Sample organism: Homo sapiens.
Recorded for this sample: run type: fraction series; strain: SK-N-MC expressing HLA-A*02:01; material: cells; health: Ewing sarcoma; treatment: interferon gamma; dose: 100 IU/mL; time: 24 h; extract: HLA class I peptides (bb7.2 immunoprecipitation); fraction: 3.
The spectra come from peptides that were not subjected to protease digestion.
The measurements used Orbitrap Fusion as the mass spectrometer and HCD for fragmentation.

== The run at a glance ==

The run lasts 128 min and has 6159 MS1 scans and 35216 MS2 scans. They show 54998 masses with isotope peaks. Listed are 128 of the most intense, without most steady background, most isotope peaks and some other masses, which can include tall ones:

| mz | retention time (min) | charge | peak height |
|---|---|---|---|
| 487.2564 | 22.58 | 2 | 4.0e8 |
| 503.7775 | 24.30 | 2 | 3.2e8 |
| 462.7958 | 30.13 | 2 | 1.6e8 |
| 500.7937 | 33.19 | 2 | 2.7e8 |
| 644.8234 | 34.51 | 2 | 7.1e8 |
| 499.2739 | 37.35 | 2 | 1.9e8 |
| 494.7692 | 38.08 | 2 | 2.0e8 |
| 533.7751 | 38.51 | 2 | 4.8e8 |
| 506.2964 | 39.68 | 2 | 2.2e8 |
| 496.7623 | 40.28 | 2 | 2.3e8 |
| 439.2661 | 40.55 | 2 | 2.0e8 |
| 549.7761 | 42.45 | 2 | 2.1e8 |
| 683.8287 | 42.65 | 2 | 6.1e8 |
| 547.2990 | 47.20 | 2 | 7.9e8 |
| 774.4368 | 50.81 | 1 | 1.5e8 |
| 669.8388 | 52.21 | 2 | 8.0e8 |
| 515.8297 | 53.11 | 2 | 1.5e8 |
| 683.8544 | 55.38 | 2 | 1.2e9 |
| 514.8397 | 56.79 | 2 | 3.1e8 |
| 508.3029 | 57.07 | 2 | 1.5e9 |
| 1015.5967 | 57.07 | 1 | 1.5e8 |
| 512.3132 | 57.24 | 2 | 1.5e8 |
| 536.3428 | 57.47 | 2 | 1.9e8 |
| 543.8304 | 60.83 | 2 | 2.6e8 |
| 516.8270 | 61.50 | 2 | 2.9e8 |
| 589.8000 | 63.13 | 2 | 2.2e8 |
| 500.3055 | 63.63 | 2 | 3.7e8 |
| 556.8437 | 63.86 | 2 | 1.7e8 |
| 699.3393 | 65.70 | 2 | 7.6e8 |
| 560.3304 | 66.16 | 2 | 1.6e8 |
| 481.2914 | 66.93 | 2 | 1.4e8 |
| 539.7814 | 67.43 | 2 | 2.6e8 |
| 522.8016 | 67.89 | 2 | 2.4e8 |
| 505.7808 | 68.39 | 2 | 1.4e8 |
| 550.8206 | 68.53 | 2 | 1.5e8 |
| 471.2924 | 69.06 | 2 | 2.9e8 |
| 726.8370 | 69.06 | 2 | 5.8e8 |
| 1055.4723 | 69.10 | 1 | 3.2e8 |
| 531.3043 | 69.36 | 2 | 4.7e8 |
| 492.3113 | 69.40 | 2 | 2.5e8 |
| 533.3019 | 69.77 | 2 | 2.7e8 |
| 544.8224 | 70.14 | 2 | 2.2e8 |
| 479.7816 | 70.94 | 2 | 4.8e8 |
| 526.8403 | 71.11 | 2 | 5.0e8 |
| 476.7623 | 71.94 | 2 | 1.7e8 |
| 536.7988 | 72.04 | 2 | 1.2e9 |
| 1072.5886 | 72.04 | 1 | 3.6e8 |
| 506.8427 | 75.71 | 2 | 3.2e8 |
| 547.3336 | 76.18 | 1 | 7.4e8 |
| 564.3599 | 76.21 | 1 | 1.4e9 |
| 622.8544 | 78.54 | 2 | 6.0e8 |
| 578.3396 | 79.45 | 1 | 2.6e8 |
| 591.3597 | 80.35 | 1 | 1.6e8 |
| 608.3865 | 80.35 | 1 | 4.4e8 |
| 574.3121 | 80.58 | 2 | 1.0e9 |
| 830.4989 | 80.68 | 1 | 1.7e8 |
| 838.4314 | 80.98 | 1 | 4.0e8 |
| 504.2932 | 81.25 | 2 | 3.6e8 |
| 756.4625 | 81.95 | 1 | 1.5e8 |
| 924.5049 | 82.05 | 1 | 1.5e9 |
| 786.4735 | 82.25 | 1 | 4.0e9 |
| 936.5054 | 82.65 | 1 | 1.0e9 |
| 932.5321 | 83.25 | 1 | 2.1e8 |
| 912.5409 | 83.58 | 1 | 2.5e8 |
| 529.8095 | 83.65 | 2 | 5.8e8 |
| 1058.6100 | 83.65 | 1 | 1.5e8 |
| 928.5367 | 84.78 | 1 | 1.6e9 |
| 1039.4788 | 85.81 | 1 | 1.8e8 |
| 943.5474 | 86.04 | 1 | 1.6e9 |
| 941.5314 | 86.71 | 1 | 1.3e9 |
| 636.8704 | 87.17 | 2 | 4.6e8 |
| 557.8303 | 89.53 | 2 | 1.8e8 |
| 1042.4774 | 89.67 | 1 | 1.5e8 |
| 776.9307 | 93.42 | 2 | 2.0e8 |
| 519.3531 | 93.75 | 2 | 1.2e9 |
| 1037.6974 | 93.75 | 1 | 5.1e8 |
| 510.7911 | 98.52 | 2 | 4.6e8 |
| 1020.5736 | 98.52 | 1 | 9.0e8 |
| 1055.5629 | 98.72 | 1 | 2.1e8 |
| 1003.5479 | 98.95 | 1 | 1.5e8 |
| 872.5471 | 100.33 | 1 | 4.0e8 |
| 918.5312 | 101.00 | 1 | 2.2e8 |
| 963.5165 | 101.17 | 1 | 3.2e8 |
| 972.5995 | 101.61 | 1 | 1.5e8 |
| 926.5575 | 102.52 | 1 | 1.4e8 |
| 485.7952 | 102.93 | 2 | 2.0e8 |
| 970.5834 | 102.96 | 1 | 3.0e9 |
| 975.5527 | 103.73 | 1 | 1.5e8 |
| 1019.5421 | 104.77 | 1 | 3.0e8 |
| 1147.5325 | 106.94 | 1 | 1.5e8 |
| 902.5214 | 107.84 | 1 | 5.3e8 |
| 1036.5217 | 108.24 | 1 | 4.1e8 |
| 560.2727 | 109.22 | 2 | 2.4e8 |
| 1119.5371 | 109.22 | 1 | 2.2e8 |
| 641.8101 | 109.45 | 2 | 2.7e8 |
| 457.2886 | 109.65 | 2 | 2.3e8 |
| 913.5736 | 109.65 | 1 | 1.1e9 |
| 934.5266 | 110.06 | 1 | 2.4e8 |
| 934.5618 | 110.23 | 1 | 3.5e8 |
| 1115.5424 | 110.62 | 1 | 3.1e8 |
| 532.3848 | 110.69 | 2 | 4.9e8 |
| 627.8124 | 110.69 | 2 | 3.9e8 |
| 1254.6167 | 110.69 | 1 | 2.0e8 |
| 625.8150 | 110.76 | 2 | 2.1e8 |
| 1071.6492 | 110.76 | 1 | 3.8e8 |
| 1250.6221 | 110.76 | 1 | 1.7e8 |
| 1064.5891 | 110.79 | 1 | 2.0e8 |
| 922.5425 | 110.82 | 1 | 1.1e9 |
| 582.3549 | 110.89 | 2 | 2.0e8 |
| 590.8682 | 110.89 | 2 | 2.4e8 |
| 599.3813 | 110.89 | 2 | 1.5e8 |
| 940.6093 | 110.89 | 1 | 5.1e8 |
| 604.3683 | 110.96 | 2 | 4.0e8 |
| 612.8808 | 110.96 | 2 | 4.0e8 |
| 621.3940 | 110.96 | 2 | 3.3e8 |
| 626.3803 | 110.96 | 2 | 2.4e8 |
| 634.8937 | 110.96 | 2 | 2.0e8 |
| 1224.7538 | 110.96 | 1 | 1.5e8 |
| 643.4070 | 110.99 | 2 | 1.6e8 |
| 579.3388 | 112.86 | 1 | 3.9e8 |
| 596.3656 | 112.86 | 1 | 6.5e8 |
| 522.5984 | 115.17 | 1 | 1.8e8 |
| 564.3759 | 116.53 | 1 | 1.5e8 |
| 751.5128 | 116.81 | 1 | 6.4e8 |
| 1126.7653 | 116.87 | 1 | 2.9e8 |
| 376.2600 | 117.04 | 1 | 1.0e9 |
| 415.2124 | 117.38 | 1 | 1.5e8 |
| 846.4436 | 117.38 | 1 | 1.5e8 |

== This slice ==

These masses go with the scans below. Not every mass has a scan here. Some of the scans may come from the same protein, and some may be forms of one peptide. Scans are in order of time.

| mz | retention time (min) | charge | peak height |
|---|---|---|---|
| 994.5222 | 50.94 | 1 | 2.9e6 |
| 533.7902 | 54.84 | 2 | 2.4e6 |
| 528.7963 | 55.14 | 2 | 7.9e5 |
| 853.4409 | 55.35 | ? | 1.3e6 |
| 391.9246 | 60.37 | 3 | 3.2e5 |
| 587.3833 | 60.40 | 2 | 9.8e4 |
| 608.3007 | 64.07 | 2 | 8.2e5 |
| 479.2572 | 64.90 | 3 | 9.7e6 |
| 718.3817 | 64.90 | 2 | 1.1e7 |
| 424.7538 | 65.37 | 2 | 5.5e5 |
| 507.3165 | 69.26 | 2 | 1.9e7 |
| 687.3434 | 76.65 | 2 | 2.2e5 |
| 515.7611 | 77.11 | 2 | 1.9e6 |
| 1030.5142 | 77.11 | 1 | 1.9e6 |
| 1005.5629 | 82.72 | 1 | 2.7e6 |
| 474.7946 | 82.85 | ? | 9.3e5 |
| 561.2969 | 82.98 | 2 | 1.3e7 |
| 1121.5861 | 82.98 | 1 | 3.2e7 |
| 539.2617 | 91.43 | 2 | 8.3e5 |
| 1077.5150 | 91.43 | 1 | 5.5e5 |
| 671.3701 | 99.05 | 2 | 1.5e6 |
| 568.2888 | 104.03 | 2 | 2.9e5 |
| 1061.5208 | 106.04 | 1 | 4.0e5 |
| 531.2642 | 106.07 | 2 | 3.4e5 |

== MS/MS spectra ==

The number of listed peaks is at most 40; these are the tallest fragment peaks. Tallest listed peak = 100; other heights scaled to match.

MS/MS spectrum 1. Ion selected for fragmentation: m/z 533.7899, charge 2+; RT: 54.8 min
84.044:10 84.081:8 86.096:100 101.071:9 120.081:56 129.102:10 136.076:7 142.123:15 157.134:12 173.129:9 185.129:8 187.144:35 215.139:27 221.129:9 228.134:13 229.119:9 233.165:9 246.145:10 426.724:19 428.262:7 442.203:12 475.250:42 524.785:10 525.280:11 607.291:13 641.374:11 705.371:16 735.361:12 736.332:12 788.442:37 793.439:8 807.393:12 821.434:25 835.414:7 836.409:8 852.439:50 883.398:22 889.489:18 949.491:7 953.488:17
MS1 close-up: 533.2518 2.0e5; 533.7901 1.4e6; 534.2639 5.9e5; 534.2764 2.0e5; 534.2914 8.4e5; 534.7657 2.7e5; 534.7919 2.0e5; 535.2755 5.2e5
Ions assigned: 84.044 -> Q-NH3 immonium; 86.096 -> L/I immonium; 101.071 -> Q immonium; 120.081 -> F immonium; 187.144 -> a(2); 215.139 -> b(2); 228.134 -> y(2)-H2O; 229.119 -> y(2)-NH3; 246.145 -> y(2); 426.724 -> y(7)++; 475.250 -> b(8)++; 524.785 -> precursor-H2O++; 525.280 -> precursor-NH3++; 641.374 -> y(6)-CH4SO; 705.371 -> y(6); 788.442 -> y(7)-CH4SO; 793.439 -> a(7); 821.434 -> b(7); 835.414 -> y(7)-NH3; 852.439 -> y(7); 889.489 -> y(8)-CH4SO; 949.491 -> b(8); 953.488 -> y(8)
Best hit: ITFGRM[Oxidation]VQV
Estimated probability: 0.99
Source protein: Protein transport protein Sec23A (SEC23A, Q15436) (or a close relative)

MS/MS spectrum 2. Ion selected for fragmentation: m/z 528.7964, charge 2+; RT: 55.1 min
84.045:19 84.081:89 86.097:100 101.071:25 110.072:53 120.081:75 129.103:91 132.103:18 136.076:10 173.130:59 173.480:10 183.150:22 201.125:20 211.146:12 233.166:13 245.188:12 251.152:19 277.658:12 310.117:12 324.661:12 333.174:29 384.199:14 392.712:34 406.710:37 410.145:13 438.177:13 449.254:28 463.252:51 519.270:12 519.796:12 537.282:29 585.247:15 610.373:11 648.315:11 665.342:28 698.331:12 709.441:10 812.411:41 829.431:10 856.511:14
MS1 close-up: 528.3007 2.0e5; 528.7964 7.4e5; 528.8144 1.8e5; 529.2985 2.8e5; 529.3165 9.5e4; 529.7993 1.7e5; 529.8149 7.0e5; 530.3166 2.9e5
Ions assigned: 84.045 -> Q-NH3 immonium; 84.081 -> K-NH3 immonium; 86.097 -> L/I immonium; 101.071 -> Q immonium; 110.072 -> H immonium; 120.081 -> F immonium; 132.103 -> y(1); 211.146 -> b(2)-NH3; 245.188 -> y(2); 310.117 -> internal GDH; 324.661 -> b(6)-NH3++; 333.174 -> b(6)++; 406.710 -> b(7)++; 438.177 -> internal GDHQ; 463.252 -> b(8)++; 519.270 -> b(5)-H2O; 519.796 -> precursor-H2O++; 537.282 -> b(5); 648.315 -> b(6)-NH3; 665.342 -> b(6); 812.411 -> b(7); 829.431 -> y(7)
Best hit: KVGDHQFLL
Estimated probability: 0.99
Source protein: Uncharacterized protein KIAA2013 (KIAA2013, Q8IYS2)

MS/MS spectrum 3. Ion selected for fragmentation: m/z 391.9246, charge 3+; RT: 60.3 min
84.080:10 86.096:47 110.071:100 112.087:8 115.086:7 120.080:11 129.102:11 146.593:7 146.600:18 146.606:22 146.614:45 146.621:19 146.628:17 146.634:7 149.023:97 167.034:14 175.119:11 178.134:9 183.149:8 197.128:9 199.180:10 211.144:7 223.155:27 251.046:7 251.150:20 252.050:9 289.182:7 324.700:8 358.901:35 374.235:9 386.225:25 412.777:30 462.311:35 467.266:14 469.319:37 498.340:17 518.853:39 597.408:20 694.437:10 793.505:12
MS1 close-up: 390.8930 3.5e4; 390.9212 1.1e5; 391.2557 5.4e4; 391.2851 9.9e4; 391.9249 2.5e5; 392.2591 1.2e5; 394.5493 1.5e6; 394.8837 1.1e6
Ions assigned: 86.096 -> L/I immonium; 110.071 -> H immonium; 112.087 -> R-NH3 immonium; 223.155 -> a(2); 251.150 -> b(2); 289.182 -> b(5)++; 462.311 -> y(8)++; 518.853 -> y(9)++; 597.408 -> y(5); 793.505 -> y(7)-NH3
Best hit: HLLGRPLIRV
Estimated probability: 0.90
Source protein: Cytochrome P450 26B1 (CYP26B1, Q9NR63)

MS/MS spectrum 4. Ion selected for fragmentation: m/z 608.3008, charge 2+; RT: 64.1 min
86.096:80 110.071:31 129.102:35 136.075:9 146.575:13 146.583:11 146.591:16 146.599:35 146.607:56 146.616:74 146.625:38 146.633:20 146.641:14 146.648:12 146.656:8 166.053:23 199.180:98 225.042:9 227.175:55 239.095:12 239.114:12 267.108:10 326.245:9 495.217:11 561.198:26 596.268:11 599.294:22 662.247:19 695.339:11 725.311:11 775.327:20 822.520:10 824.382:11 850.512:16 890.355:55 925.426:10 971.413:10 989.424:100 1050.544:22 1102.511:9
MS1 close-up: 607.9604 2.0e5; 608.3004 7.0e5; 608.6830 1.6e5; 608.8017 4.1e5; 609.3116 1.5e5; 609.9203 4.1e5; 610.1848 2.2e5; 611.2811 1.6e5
Ions assigned: 86.096 -> L/I immonium; 110.071 -> H immonium; 166.053 -> y(1); 199.180 -> a(2); 227.175 -> b(2); 239.114 -> internal TH; 267.108 -> internal HE; 326.245 -> b(3); 495.217 -> y(8)++; 561.198 -> y(4); 599.294 -> precursor-H2O++; 662.247 -> y(5); 775.327 -> y(6); 890.355 -> y(7); 925.426 -> y(8)-CH4SO; 971.413 -> y(8)-H2O; 989.424 -> y(8); 1050.544 -> b(9); 1102.511 -> y(9)
Best hit: LLVDLTHEEM[Oxidation]
Estimated probability: 0.99
Source protein: Large ribosomal subunit protein uL4m (MRPL4, Q9BYD3)

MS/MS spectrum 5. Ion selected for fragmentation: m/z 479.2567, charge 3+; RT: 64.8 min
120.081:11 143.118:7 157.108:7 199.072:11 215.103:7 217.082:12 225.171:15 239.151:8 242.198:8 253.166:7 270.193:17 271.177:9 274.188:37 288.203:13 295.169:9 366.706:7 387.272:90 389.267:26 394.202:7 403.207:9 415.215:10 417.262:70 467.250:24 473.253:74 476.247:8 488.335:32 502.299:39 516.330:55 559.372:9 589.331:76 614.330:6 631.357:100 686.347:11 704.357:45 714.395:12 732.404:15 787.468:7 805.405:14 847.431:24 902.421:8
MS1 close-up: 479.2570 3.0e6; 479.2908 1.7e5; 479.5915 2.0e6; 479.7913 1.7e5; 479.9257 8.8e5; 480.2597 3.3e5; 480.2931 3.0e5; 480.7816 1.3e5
Ions assigned: 120.081 -> F immonium; 199.072 -> internal DT-H2O; 215.103 -> internal VD; 217.082 -> internal DT; 242.198 -> a(2); 253.166 -> b(2)-NH3; 270.193 -> b(2); 271.177 -> y(2)-NH3; 288.203 -> y(2); 295.169 -> y(5)++; 366.706 -> b(6)++; 387.272 -> y(3); 389.267 -> a(3); 394.202 -> y(7)-H2O++; 403.207 -> y(7)++; 415.215 -> b(7)-H2O++; 417.262 -> b(3); 473.253 -> precursor-H2O+++; 488.335 -> a(4); 502.299 -> y(4); 516.330 -> b(4); 589.331 -> y(5); 614.330 -> b(5)-NH3; 631.357 -> b(5); 686.347 -> y(6)-H2O; 704.357 -> y(6); 714.395 -> b(6)-H2O; 732.404 -> b(6); 805.405 -> y(7); 847.431 -> b(7); 902.421 -> y(8)-H2O
Best hit: RLFVDTDSDVRL
Estimated probability: 0.99
Source protein: Uridine-cytidine kinase 1 (UCK1, Q9HA47)

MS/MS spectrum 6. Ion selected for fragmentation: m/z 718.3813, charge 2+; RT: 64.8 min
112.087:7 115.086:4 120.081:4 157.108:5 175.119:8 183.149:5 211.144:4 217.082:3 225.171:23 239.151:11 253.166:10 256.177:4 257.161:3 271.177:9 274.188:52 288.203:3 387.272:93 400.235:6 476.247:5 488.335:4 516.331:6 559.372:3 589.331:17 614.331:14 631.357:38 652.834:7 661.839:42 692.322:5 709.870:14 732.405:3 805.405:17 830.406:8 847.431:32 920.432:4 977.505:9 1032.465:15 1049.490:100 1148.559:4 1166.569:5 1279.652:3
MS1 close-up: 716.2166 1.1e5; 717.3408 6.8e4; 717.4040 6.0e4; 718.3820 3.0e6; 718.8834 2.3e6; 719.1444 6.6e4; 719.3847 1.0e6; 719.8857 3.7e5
Same neutral mass as scan 5, in a different charge state and at about the same time. Recurring here: scan 5's b(4), b(5), b(6), b(7), y(2), y(3), y(5) and y(7).
Ions assigned: 112.087 -> R-NH3 immonium; 120.081 -> F immonium; 217.082 -> internal DT; 253.166 -> b(2)-NH3; 256.177 -> internal VR; 271.177 -> y(2)-NH3; 288.203 -> y(2); 387.272 -> y(3); 400.235 -> b(3)-NH3; 488.335 -> a(4); 516.331 -> b(4); 589.331 -> y(5); 614.331 -> b(5)-NH3; 631.357 -> b(5); 652.834 -> b(11)++; 709.870 -> precursor-NH3++; 732.405 -> b(6); 805.405 -> y(7); 830.406 -> b(7)-NH3; 847.431 -> b(7); 920.432 -> y(8); 1032.465 -> b(9)-NH3; 1049.490 -> b(9); 1148.559 -> b(10); 1166.569 -> y(10); 1279.652 -> y(11)
Best hit: RLFVDTDSDVRL
Estimated probability: 0.99
Source protein: Uridine-cytidine kinase 1 (UCK1, Q9HA47)

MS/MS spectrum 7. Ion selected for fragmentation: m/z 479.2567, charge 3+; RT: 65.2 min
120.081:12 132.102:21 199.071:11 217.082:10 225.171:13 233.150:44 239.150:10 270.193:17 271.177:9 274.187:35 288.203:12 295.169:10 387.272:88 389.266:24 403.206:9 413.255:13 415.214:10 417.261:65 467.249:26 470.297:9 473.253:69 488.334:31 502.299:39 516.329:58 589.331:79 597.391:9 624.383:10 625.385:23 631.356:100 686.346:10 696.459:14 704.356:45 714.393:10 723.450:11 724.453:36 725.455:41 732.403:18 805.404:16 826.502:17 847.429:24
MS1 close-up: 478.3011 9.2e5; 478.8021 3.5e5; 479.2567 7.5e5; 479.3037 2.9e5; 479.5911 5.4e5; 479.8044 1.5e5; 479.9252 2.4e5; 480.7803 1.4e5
Same precursor as scan 5 and at about the same time. Shared peaks include scan 5's y(2), y(3), y(4), y(5), y(5)++, y(6), y(7) and y(7)++.
Ions assigned: 120.081 -> F immonium; 132.102 -> y(1); 199.071 -> internal DT-H2O; 217.082 -> internal DT; 270.193 -> b(2); 271.177 -> y(2)-NH3; 288.203 -> y(2); 295.169 -> y(5)++; 387.272 -> y(3); 389.266 -> a(3); 403.206 -> y(7)++; 415.214 -> b(7)-H2O++; 417.261 -> b(3); 473.253 -> precursor-H2O+++; 488.334 -> a(4); 502.299 -> y(4); 516.329 -> b(4); 589.331 -> y(5); 631.356 -> b(5); 686.346 -> y(6)-H2O; 704.356 -> y(6); 714.393 -> b(6)-H2O; 732.403 -> b(6); 805.404 -> y(7); 847.429 -> b(7)
Best hit: RLFVDTDSDVRL
Estimated probability: 0.99
Source protein: Uridine-cytidine kinase 1 (UCK1, Q9HA47)

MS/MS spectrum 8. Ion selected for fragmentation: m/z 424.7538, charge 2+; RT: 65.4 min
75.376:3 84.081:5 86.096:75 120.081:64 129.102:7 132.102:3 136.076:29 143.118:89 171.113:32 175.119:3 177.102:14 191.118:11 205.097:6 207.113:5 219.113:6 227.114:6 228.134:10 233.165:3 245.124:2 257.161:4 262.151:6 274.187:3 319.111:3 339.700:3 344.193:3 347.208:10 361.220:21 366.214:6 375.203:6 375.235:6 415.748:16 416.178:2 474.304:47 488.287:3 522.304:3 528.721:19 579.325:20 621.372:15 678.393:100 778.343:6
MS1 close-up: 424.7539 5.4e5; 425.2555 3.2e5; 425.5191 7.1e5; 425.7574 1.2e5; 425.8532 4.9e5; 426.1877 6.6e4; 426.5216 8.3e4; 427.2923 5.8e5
Ions assigned: 86.096 -> L/I immonium; 120.081 -> F immonium; 143.118 -> a(2); 171.113 -> b(2); 177.102 -> internal GF-CO; 205.097 -> internal GF; 228.134 -> b(3); 257.161 -> y(2)-NH3; 274.187 -> y(2); 339.700 -> y(6)++; 344.193 -> y(3)-NH3; 347.208 -> a(4); 361.220 -> y(3); 366.214 -> b(7)++; 375.203 -> b(4); 415.748 -> precursor-H2O++; 474.304 -> y(4); 488.287 -> b(5); 621.372 -> y(5); 678.393 -> y(6)
Best hit: GLGFISRV
Estimated probability: 0.99
Source protein: Unconventional myosin-Va (MYO5A, Q9Y4I1)

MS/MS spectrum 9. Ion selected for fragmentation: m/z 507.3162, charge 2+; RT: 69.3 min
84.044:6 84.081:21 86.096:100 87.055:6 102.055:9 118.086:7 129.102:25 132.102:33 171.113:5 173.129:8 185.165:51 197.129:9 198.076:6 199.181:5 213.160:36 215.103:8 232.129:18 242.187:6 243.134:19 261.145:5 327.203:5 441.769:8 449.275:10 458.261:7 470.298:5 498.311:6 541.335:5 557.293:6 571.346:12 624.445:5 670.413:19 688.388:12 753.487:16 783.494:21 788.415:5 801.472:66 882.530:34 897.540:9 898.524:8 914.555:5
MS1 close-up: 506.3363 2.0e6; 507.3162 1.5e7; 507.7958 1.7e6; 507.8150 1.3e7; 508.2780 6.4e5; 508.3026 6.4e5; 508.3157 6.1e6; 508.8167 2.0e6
Ions assigned: 84.044 -> E-H2O immonium; 84.081 -> K-NH3 immonium; 86.096 -> L/I immonium; 102.055 -> E immonium; 132.102 -> y(1); 171.113 -> internal GL; 185.165 -> a(2); 213.160 -> b(2); 242.187 -> internal IK; 243.134 -> y(2)-H2O; 261.145 -> y(2); 441.769 -> b(8)++; 498.311 -> precursor-H2O++; 624.445 -> b(6); 688.388 -> y(6); 753.487 -> b(7); 801.472 -> y(7); 882.530 -> b(8); 914.555 -> y(8)
Best hit: VIIKGLEEI
Estimated probability: 0.99
Source protein: Kinesin-like protein KIF11 (KIF11, P52732)
Probably mixed in: SLKEIVINV [z=2] - 118.086 -> y(1); 232.129 -> y(2); 458.261 -> b(4); 571.346 -> b(5); 670.413 -> b(6); 783.494 -> b(7); 897.540 -> b(8)

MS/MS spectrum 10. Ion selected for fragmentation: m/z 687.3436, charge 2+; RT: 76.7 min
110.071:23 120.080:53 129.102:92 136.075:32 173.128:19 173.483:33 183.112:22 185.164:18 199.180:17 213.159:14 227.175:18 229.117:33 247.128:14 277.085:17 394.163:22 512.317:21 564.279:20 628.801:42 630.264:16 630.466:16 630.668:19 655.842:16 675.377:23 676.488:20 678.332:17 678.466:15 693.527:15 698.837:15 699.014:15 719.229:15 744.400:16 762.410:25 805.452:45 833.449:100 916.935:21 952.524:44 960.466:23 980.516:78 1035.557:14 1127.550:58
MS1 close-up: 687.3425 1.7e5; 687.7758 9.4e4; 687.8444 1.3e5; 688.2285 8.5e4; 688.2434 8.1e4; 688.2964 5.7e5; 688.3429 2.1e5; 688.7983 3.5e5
Ions assigned: 120.080 -> F immonium; 136.075 -> Y immonium; 199.180 -> internal LL-CO; 227.175 -> internal LL; 229.117 -> y(2)-H2O; 247.128 -> y(2); 277.085 -> internal M[Oxidation]E; 394.163 -> y(3); 512.317 -> b(4); 564.279 -> b(9)++; 628.801 -> b(10)++; 675.377 -> b(5); 678.332 -> precursor-H2O++; 744.400 -> b(6)-H2O; 762.410 -> b(6); 805.452 -> a(7); 833.449 -> b(7); 952.524 -> a(8); 980.516 -> b(8); 1127.550 -> b(9)
Best hit: RLLEYSAFM[Oxidation]EV
Estimated probability: 0.99
Source protein: Transcriptional enhancer factor TEF-5 (TEAD3, Q99594)

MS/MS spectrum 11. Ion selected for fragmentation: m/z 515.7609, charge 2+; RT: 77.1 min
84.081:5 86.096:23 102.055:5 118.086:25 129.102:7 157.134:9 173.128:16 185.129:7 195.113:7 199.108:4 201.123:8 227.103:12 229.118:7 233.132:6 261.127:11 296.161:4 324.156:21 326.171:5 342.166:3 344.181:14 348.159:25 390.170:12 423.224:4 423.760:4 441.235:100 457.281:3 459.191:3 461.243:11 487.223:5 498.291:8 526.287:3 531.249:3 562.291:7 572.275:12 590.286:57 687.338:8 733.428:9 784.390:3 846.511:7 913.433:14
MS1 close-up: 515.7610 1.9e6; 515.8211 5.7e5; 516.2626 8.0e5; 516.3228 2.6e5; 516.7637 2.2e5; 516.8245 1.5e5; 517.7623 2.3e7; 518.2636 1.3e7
Ions assigned: 86.096 -> L/I immonium; 102.055 -> E immonium; 118.086 -> y(1); 173.128 -> a(2); 195.113 -> internal PP; 199.108 -> internal EP-CO; 201.123 -> b(2); 227.103 -> internal EP; 229.118 -> y(2)-H2O; 233.132 -> internal IM[Oxidation]-CO; 261.127 -> internal IM[Oxidation]; 324.156 -> internal EPP; 326.171 -> y(3)-H2O; 344.181 -> y(3); 348.159 -> b(3); 390.170 -> internal M[Oxidation]LE; 423.224 -> y(4)-H2O; 441.235 -> y(4); 461.243 -> b(4); 487.223 -> internal M[Oxidation]LEP; 526.287 -> b(5)-CH4SO; 562.291 -> a(5); 572.275 -> b(5)-H2O; 590.286 -> b(5); 687.338 -> b(6); 784.390 -> b(7); 913.433 -> b(8)
Best hit: SIM[Oxidation]LEPPEV
Estimated probability: 0.99
Source protein: Nebulin (NEB, P20929)

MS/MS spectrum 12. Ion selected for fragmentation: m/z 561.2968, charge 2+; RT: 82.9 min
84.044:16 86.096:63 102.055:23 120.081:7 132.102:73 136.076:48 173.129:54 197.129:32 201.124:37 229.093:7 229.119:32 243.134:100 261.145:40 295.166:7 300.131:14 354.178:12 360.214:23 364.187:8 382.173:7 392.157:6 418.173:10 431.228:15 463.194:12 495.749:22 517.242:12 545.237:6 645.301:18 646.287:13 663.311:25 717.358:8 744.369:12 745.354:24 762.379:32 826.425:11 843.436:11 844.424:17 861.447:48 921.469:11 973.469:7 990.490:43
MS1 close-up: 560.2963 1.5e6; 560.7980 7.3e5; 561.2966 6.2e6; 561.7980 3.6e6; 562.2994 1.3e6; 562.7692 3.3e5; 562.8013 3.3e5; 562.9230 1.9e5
Ions assigned: 84.044 -> E-H2O immonium; 86.096 -> L/I immonium; 102.055 -> E immonium; 132.102 -> y(1); 136.076 -> Y immonium; 173.129 -> a(2); 201.124 -> b(2); 229.093 -> internal GGN; 229.119 -> internal VE; 243.134 -> y(2)-H2O; 261.145 -> y(2); 300.131 -> internal GGNA; 360.214 -> y(3); 364.187 -> b(3); 392.157 -> internal YGGN; 645.301 -> b(7)-H2O; 646.287 -> b(7)-NH3; 663.311 -> b(7); 744.369 -> b(8)-H2O; 745.354 -> b(8)-NH3; 762.379 -> b(8); 843.436 -> b(9)-H2O; 844.424 -> b(9)-NH3; 861.447 -> b(9); 921.469 -> y(9); 973.469 -> b(10)-NH3; 990.490 -> b(10)
Best hit: SLYGGNAVVEL
Estimated probability: 0.99
Source protein: Renin receptor (ATP6AP2, O75787)

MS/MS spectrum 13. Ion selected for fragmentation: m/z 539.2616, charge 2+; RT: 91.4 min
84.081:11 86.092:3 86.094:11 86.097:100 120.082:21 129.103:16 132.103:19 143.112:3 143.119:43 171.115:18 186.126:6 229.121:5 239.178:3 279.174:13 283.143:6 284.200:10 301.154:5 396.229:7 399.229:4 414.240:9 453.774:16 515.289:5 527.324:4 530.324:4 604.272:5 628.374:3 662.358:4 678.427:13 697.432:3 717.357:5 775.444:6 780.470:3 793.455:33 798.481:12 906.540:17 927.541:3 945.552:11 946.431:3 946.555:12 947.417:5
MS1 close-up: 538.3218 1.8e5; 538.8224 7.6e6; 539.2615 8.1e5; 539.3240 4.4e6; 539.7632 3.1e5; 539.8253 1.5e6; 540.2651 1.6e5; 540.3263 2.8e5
Ions assigned: 86.097 -> L/I immonium; 132.103 -> y(1); 229.121 -> y(2)-NH3; 604.272 -> b(5); 717.357 -> b(6); 946.431 -> b(8); 947.417 -> y(8)-NH3
Best hit: LM[Oxidation]DDLLDNI
Estimated probability: 0.85
Source protein: Forkhead box protein O3 (FOXO3, O43524)

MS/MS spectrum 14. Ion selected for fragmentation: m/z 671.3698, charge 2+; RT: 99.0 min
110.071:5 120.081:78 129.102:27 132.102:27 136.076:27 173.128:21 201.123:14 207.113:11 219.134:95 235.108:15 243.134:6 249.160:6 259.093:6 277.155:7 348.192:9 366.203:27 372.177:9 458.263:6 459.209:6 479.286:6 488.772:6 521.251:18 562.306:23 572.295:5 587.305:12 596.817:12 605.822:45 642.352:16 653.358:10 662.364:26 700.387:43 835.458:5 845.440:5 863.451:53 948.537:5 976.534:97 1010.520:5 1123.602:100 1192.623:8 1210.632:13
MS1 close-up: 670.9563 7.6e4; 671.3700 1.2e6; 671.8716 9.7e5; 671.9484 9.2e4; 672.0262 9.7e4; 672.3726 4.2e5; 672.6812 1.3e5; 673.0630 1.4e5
Ions assigned: 120.081 -> F immonium; 132.102 -> y(1); 136.076 -> Y immonium; 201.123 -> y(2)-H2O; 207.113 -> internal FS-CO; 219.134 -> y(2); 235.108 -> internal FS; 243.134 -> internal LE; 249.160 -> internal IY-CO; 259.093 -> internal EE; 277.155 -> internal IY; 348.192 -> y(3)-H2O; 366.203 -> y(3); 372.177 -> internal LEE; 458.263 -> b(4); 459.209 -> internal SLEE; 479.286 -> y(4); 488.772 -> b(8)++; 562.306 -> b(9)++; 587.305 -> b(5); 596.817 -> b(10)-H2O++; 605.822 -> b(10)++; 642.352 -> y(5); 662.364 -> precursor-H2O++; 700.387 -> b(6); 835.458 -> a(7); 845.440 -> b(7)-H2O; 863.451 -> b(7); 948.537 -> a(8); 976.534 -> b(8); 1123.602 -> b(9); 1192.623 -> b(10)-H2O; 1210.632 -> b(10)
Best hit: KSLEEIYLFSL
Estimated probability: 0.99
Source protein: Small ribosomal subunit protein uS5 (RPS2, P15880)

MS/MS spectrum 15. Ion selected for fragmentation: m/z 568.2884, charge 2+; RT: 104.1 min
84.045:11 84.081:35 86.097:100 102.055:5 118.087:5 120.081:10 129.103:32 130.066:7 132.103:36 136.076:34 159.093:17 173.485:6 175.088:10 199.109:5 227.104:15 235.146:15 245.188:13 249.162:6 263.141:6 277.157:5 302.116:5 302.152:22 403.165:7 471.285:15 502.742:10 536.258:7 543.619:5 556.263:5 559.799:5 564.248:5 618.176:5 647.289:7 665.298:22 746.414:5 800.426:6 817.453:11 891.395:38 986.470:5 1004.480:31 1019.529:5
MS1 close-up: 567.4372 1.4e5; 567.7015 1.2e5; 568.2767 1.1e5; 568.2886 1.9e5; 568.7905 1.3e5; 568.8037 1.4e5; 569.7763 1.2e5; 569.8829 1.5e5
Ions assigned: 84.045 -> E-H2O immonium; 86.097 -> L/I immonium; 102.055 -> E immonium; 132.103 -> y(1); 136.076 -> Y immonium; 159.093 -> W immonium; 199.109 -> internal TP; 227.104 -> internal PE; 235.146 -> a(2); 245.188 -> y(2); 263.141 -> b(2); 302.116 -> internal WD; 403.165 -> internal WDT; 471.285 -> y(4); 536.258 -> a(4); 564.248 -> b(4); 647.289 -> b(5)-H2O; 665.298 -> b(5); 891.395 -> b(7); 986.470 -> b(8)-H2O; 1004.480 -> b(8)
Best hit: YVWDTPEIL
Estimated probability: 0.99
Source protein: Nebulin (NEB, P20929)

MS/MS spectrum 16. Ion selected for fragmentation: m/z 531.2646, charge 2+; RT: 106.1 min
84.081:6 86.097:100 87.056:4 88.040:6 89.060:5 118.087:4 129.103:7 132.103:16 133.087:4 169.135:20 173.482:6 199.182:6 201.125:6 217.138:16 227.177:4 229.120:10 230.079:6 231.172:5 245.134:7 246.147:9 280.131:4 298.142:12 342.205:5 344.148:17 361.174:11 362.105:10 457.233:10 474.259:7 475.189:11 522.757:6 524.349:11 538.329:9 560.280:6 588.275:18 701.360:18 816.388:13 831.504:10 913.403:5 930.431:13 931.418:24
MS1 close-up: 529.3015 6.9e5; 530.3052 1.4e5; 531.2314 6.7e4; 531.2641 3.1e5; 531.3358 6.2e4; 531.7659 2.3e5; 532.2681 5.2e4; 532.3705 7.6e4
Compared with scan 13, the neutral mass is about 15.99 Da lighter. Shared peaks include scan 13's y(1). Shifted by that mass: scan 13's b(5) to 588.275, b(6) to 701.360, b(8) to 930.431.
Ions assigned: 86.097 -> L/I immonium; 87.056 -> N immonium; 88.040 -> D immonium; 132.103 -> y(1); 217.138 -> a(2); 229.120 -> y(2)-NH3; 230.079 -> internal DN; 245.134 -> b(2); 246.147 -> y(2); 344.148 -> y(3)-NH3; 361.174 -> y(3); 362.105 -> internal MDD; 457.233 -> y(4)-NH3; 474.259 -> y(4); 475.189 -> b(4); 522.757 -> precursor-NH3++; 560.280 -> a(5); 588.275 -> b(5); 701.360 -> b(6); 816.388 -> b(7); 913.403 -> b(8)-NH3; 930.431 -> b(8); 931.418 -> y(8)-NH3
Best hit: LMDDLLDNI
Estimated probability: 0.99
Source protein: Forkhead box protein O3 (FOXO3, O43524)
Probably mixed in: LLDPVPPVLV [z=2] - 118.087 -> y(1); 227.177 -> b(2); 231.172 -> y(2); 342.205 -> b(3); 524.349 -> y(5); 538.329 -> b(5); 831.504 -> b(8)

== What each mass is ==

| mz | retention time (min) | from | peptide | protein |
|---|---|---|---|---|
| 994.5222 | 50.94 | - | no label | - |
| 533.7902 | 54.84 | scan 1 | ITFGRM[Oxidation]VQV | SEC23A (or a close relative) |
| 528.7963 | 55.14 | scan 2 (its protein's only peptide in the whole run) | KVGDHQFLL | KIAA2013 (rests on one peptide) |
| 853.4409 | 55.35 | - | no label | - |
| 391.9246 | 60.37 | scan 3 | HLLGRPLIRV | CYP26B1 |
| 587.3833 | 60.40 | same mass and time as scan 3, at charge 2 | HLLGRPLIRV | CYP26B1 |
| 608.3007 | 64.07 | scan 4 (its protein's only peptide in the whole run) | LLVDLTHEEM[Oxidation] | MRPL4 (rests on one peptide) |
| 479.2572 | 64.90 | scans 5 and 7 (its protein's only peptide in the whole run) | RLFVDTDSDVRL | UCK1 (rests on one peptide) |
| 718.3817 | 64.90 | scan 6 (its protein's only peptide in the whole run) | RLFVDTDSDVRL | UCK1 (rests on one peptide) |
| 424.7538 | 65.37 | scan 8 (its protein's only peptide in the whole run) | GLGFISRV | MYO5A (rests on one peptide) |
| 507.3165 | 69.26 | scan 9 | VIIKGLEEI | KIF11 |
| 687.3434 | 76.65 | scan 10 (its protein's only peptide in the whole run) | RLLEYSAFM[Oxidation]EV | TEAD3 (rests on one peptide) |
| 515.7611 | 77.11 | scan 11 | SIM[Oxidation]LEPPEV | NEB |
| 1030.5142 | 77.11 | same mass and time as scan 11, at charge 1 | SIM[Oxidation]LEPPEV | NEB |
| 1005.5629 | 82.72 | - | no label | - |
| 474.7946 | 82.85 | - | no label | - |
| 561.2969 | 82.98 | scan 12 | SLYGGNAVVEL | ATP6AP2 |
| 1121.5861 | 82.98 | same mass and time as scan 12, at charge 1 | SLYGGNAVVEL | ATP6AP2 |
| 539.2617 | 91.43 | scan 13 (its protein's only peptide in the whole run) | LM[Oxidation]DDLLDNI | FOXO3 (rests on one peptide) |
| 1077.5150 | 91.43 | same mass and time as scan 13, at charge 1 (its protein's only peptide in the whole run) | LM[Oxidation]DDLLDNI | FOXO3 (rests on one peptide) |
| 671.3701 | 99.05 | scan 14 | KSLEEIYLFSL | RPS2 |
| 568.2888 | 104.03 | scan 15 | YVWDTPEIL | NEB |
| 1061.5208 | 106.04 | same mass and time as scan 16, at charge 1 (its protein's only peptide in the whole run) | LMDDLLDNI | FOXO3 (rests on one peptide) |
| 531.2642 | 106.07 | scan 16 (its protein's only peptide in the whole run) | LMDDLLDNI | FOXO3 (rests on one peptide) |

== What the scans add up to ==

- Scans 11 and 15: 2 peptides of Nebulin (NEB, P20929). These scans cover residues 6558-6566 and 7404-7412 of its 8525 residues.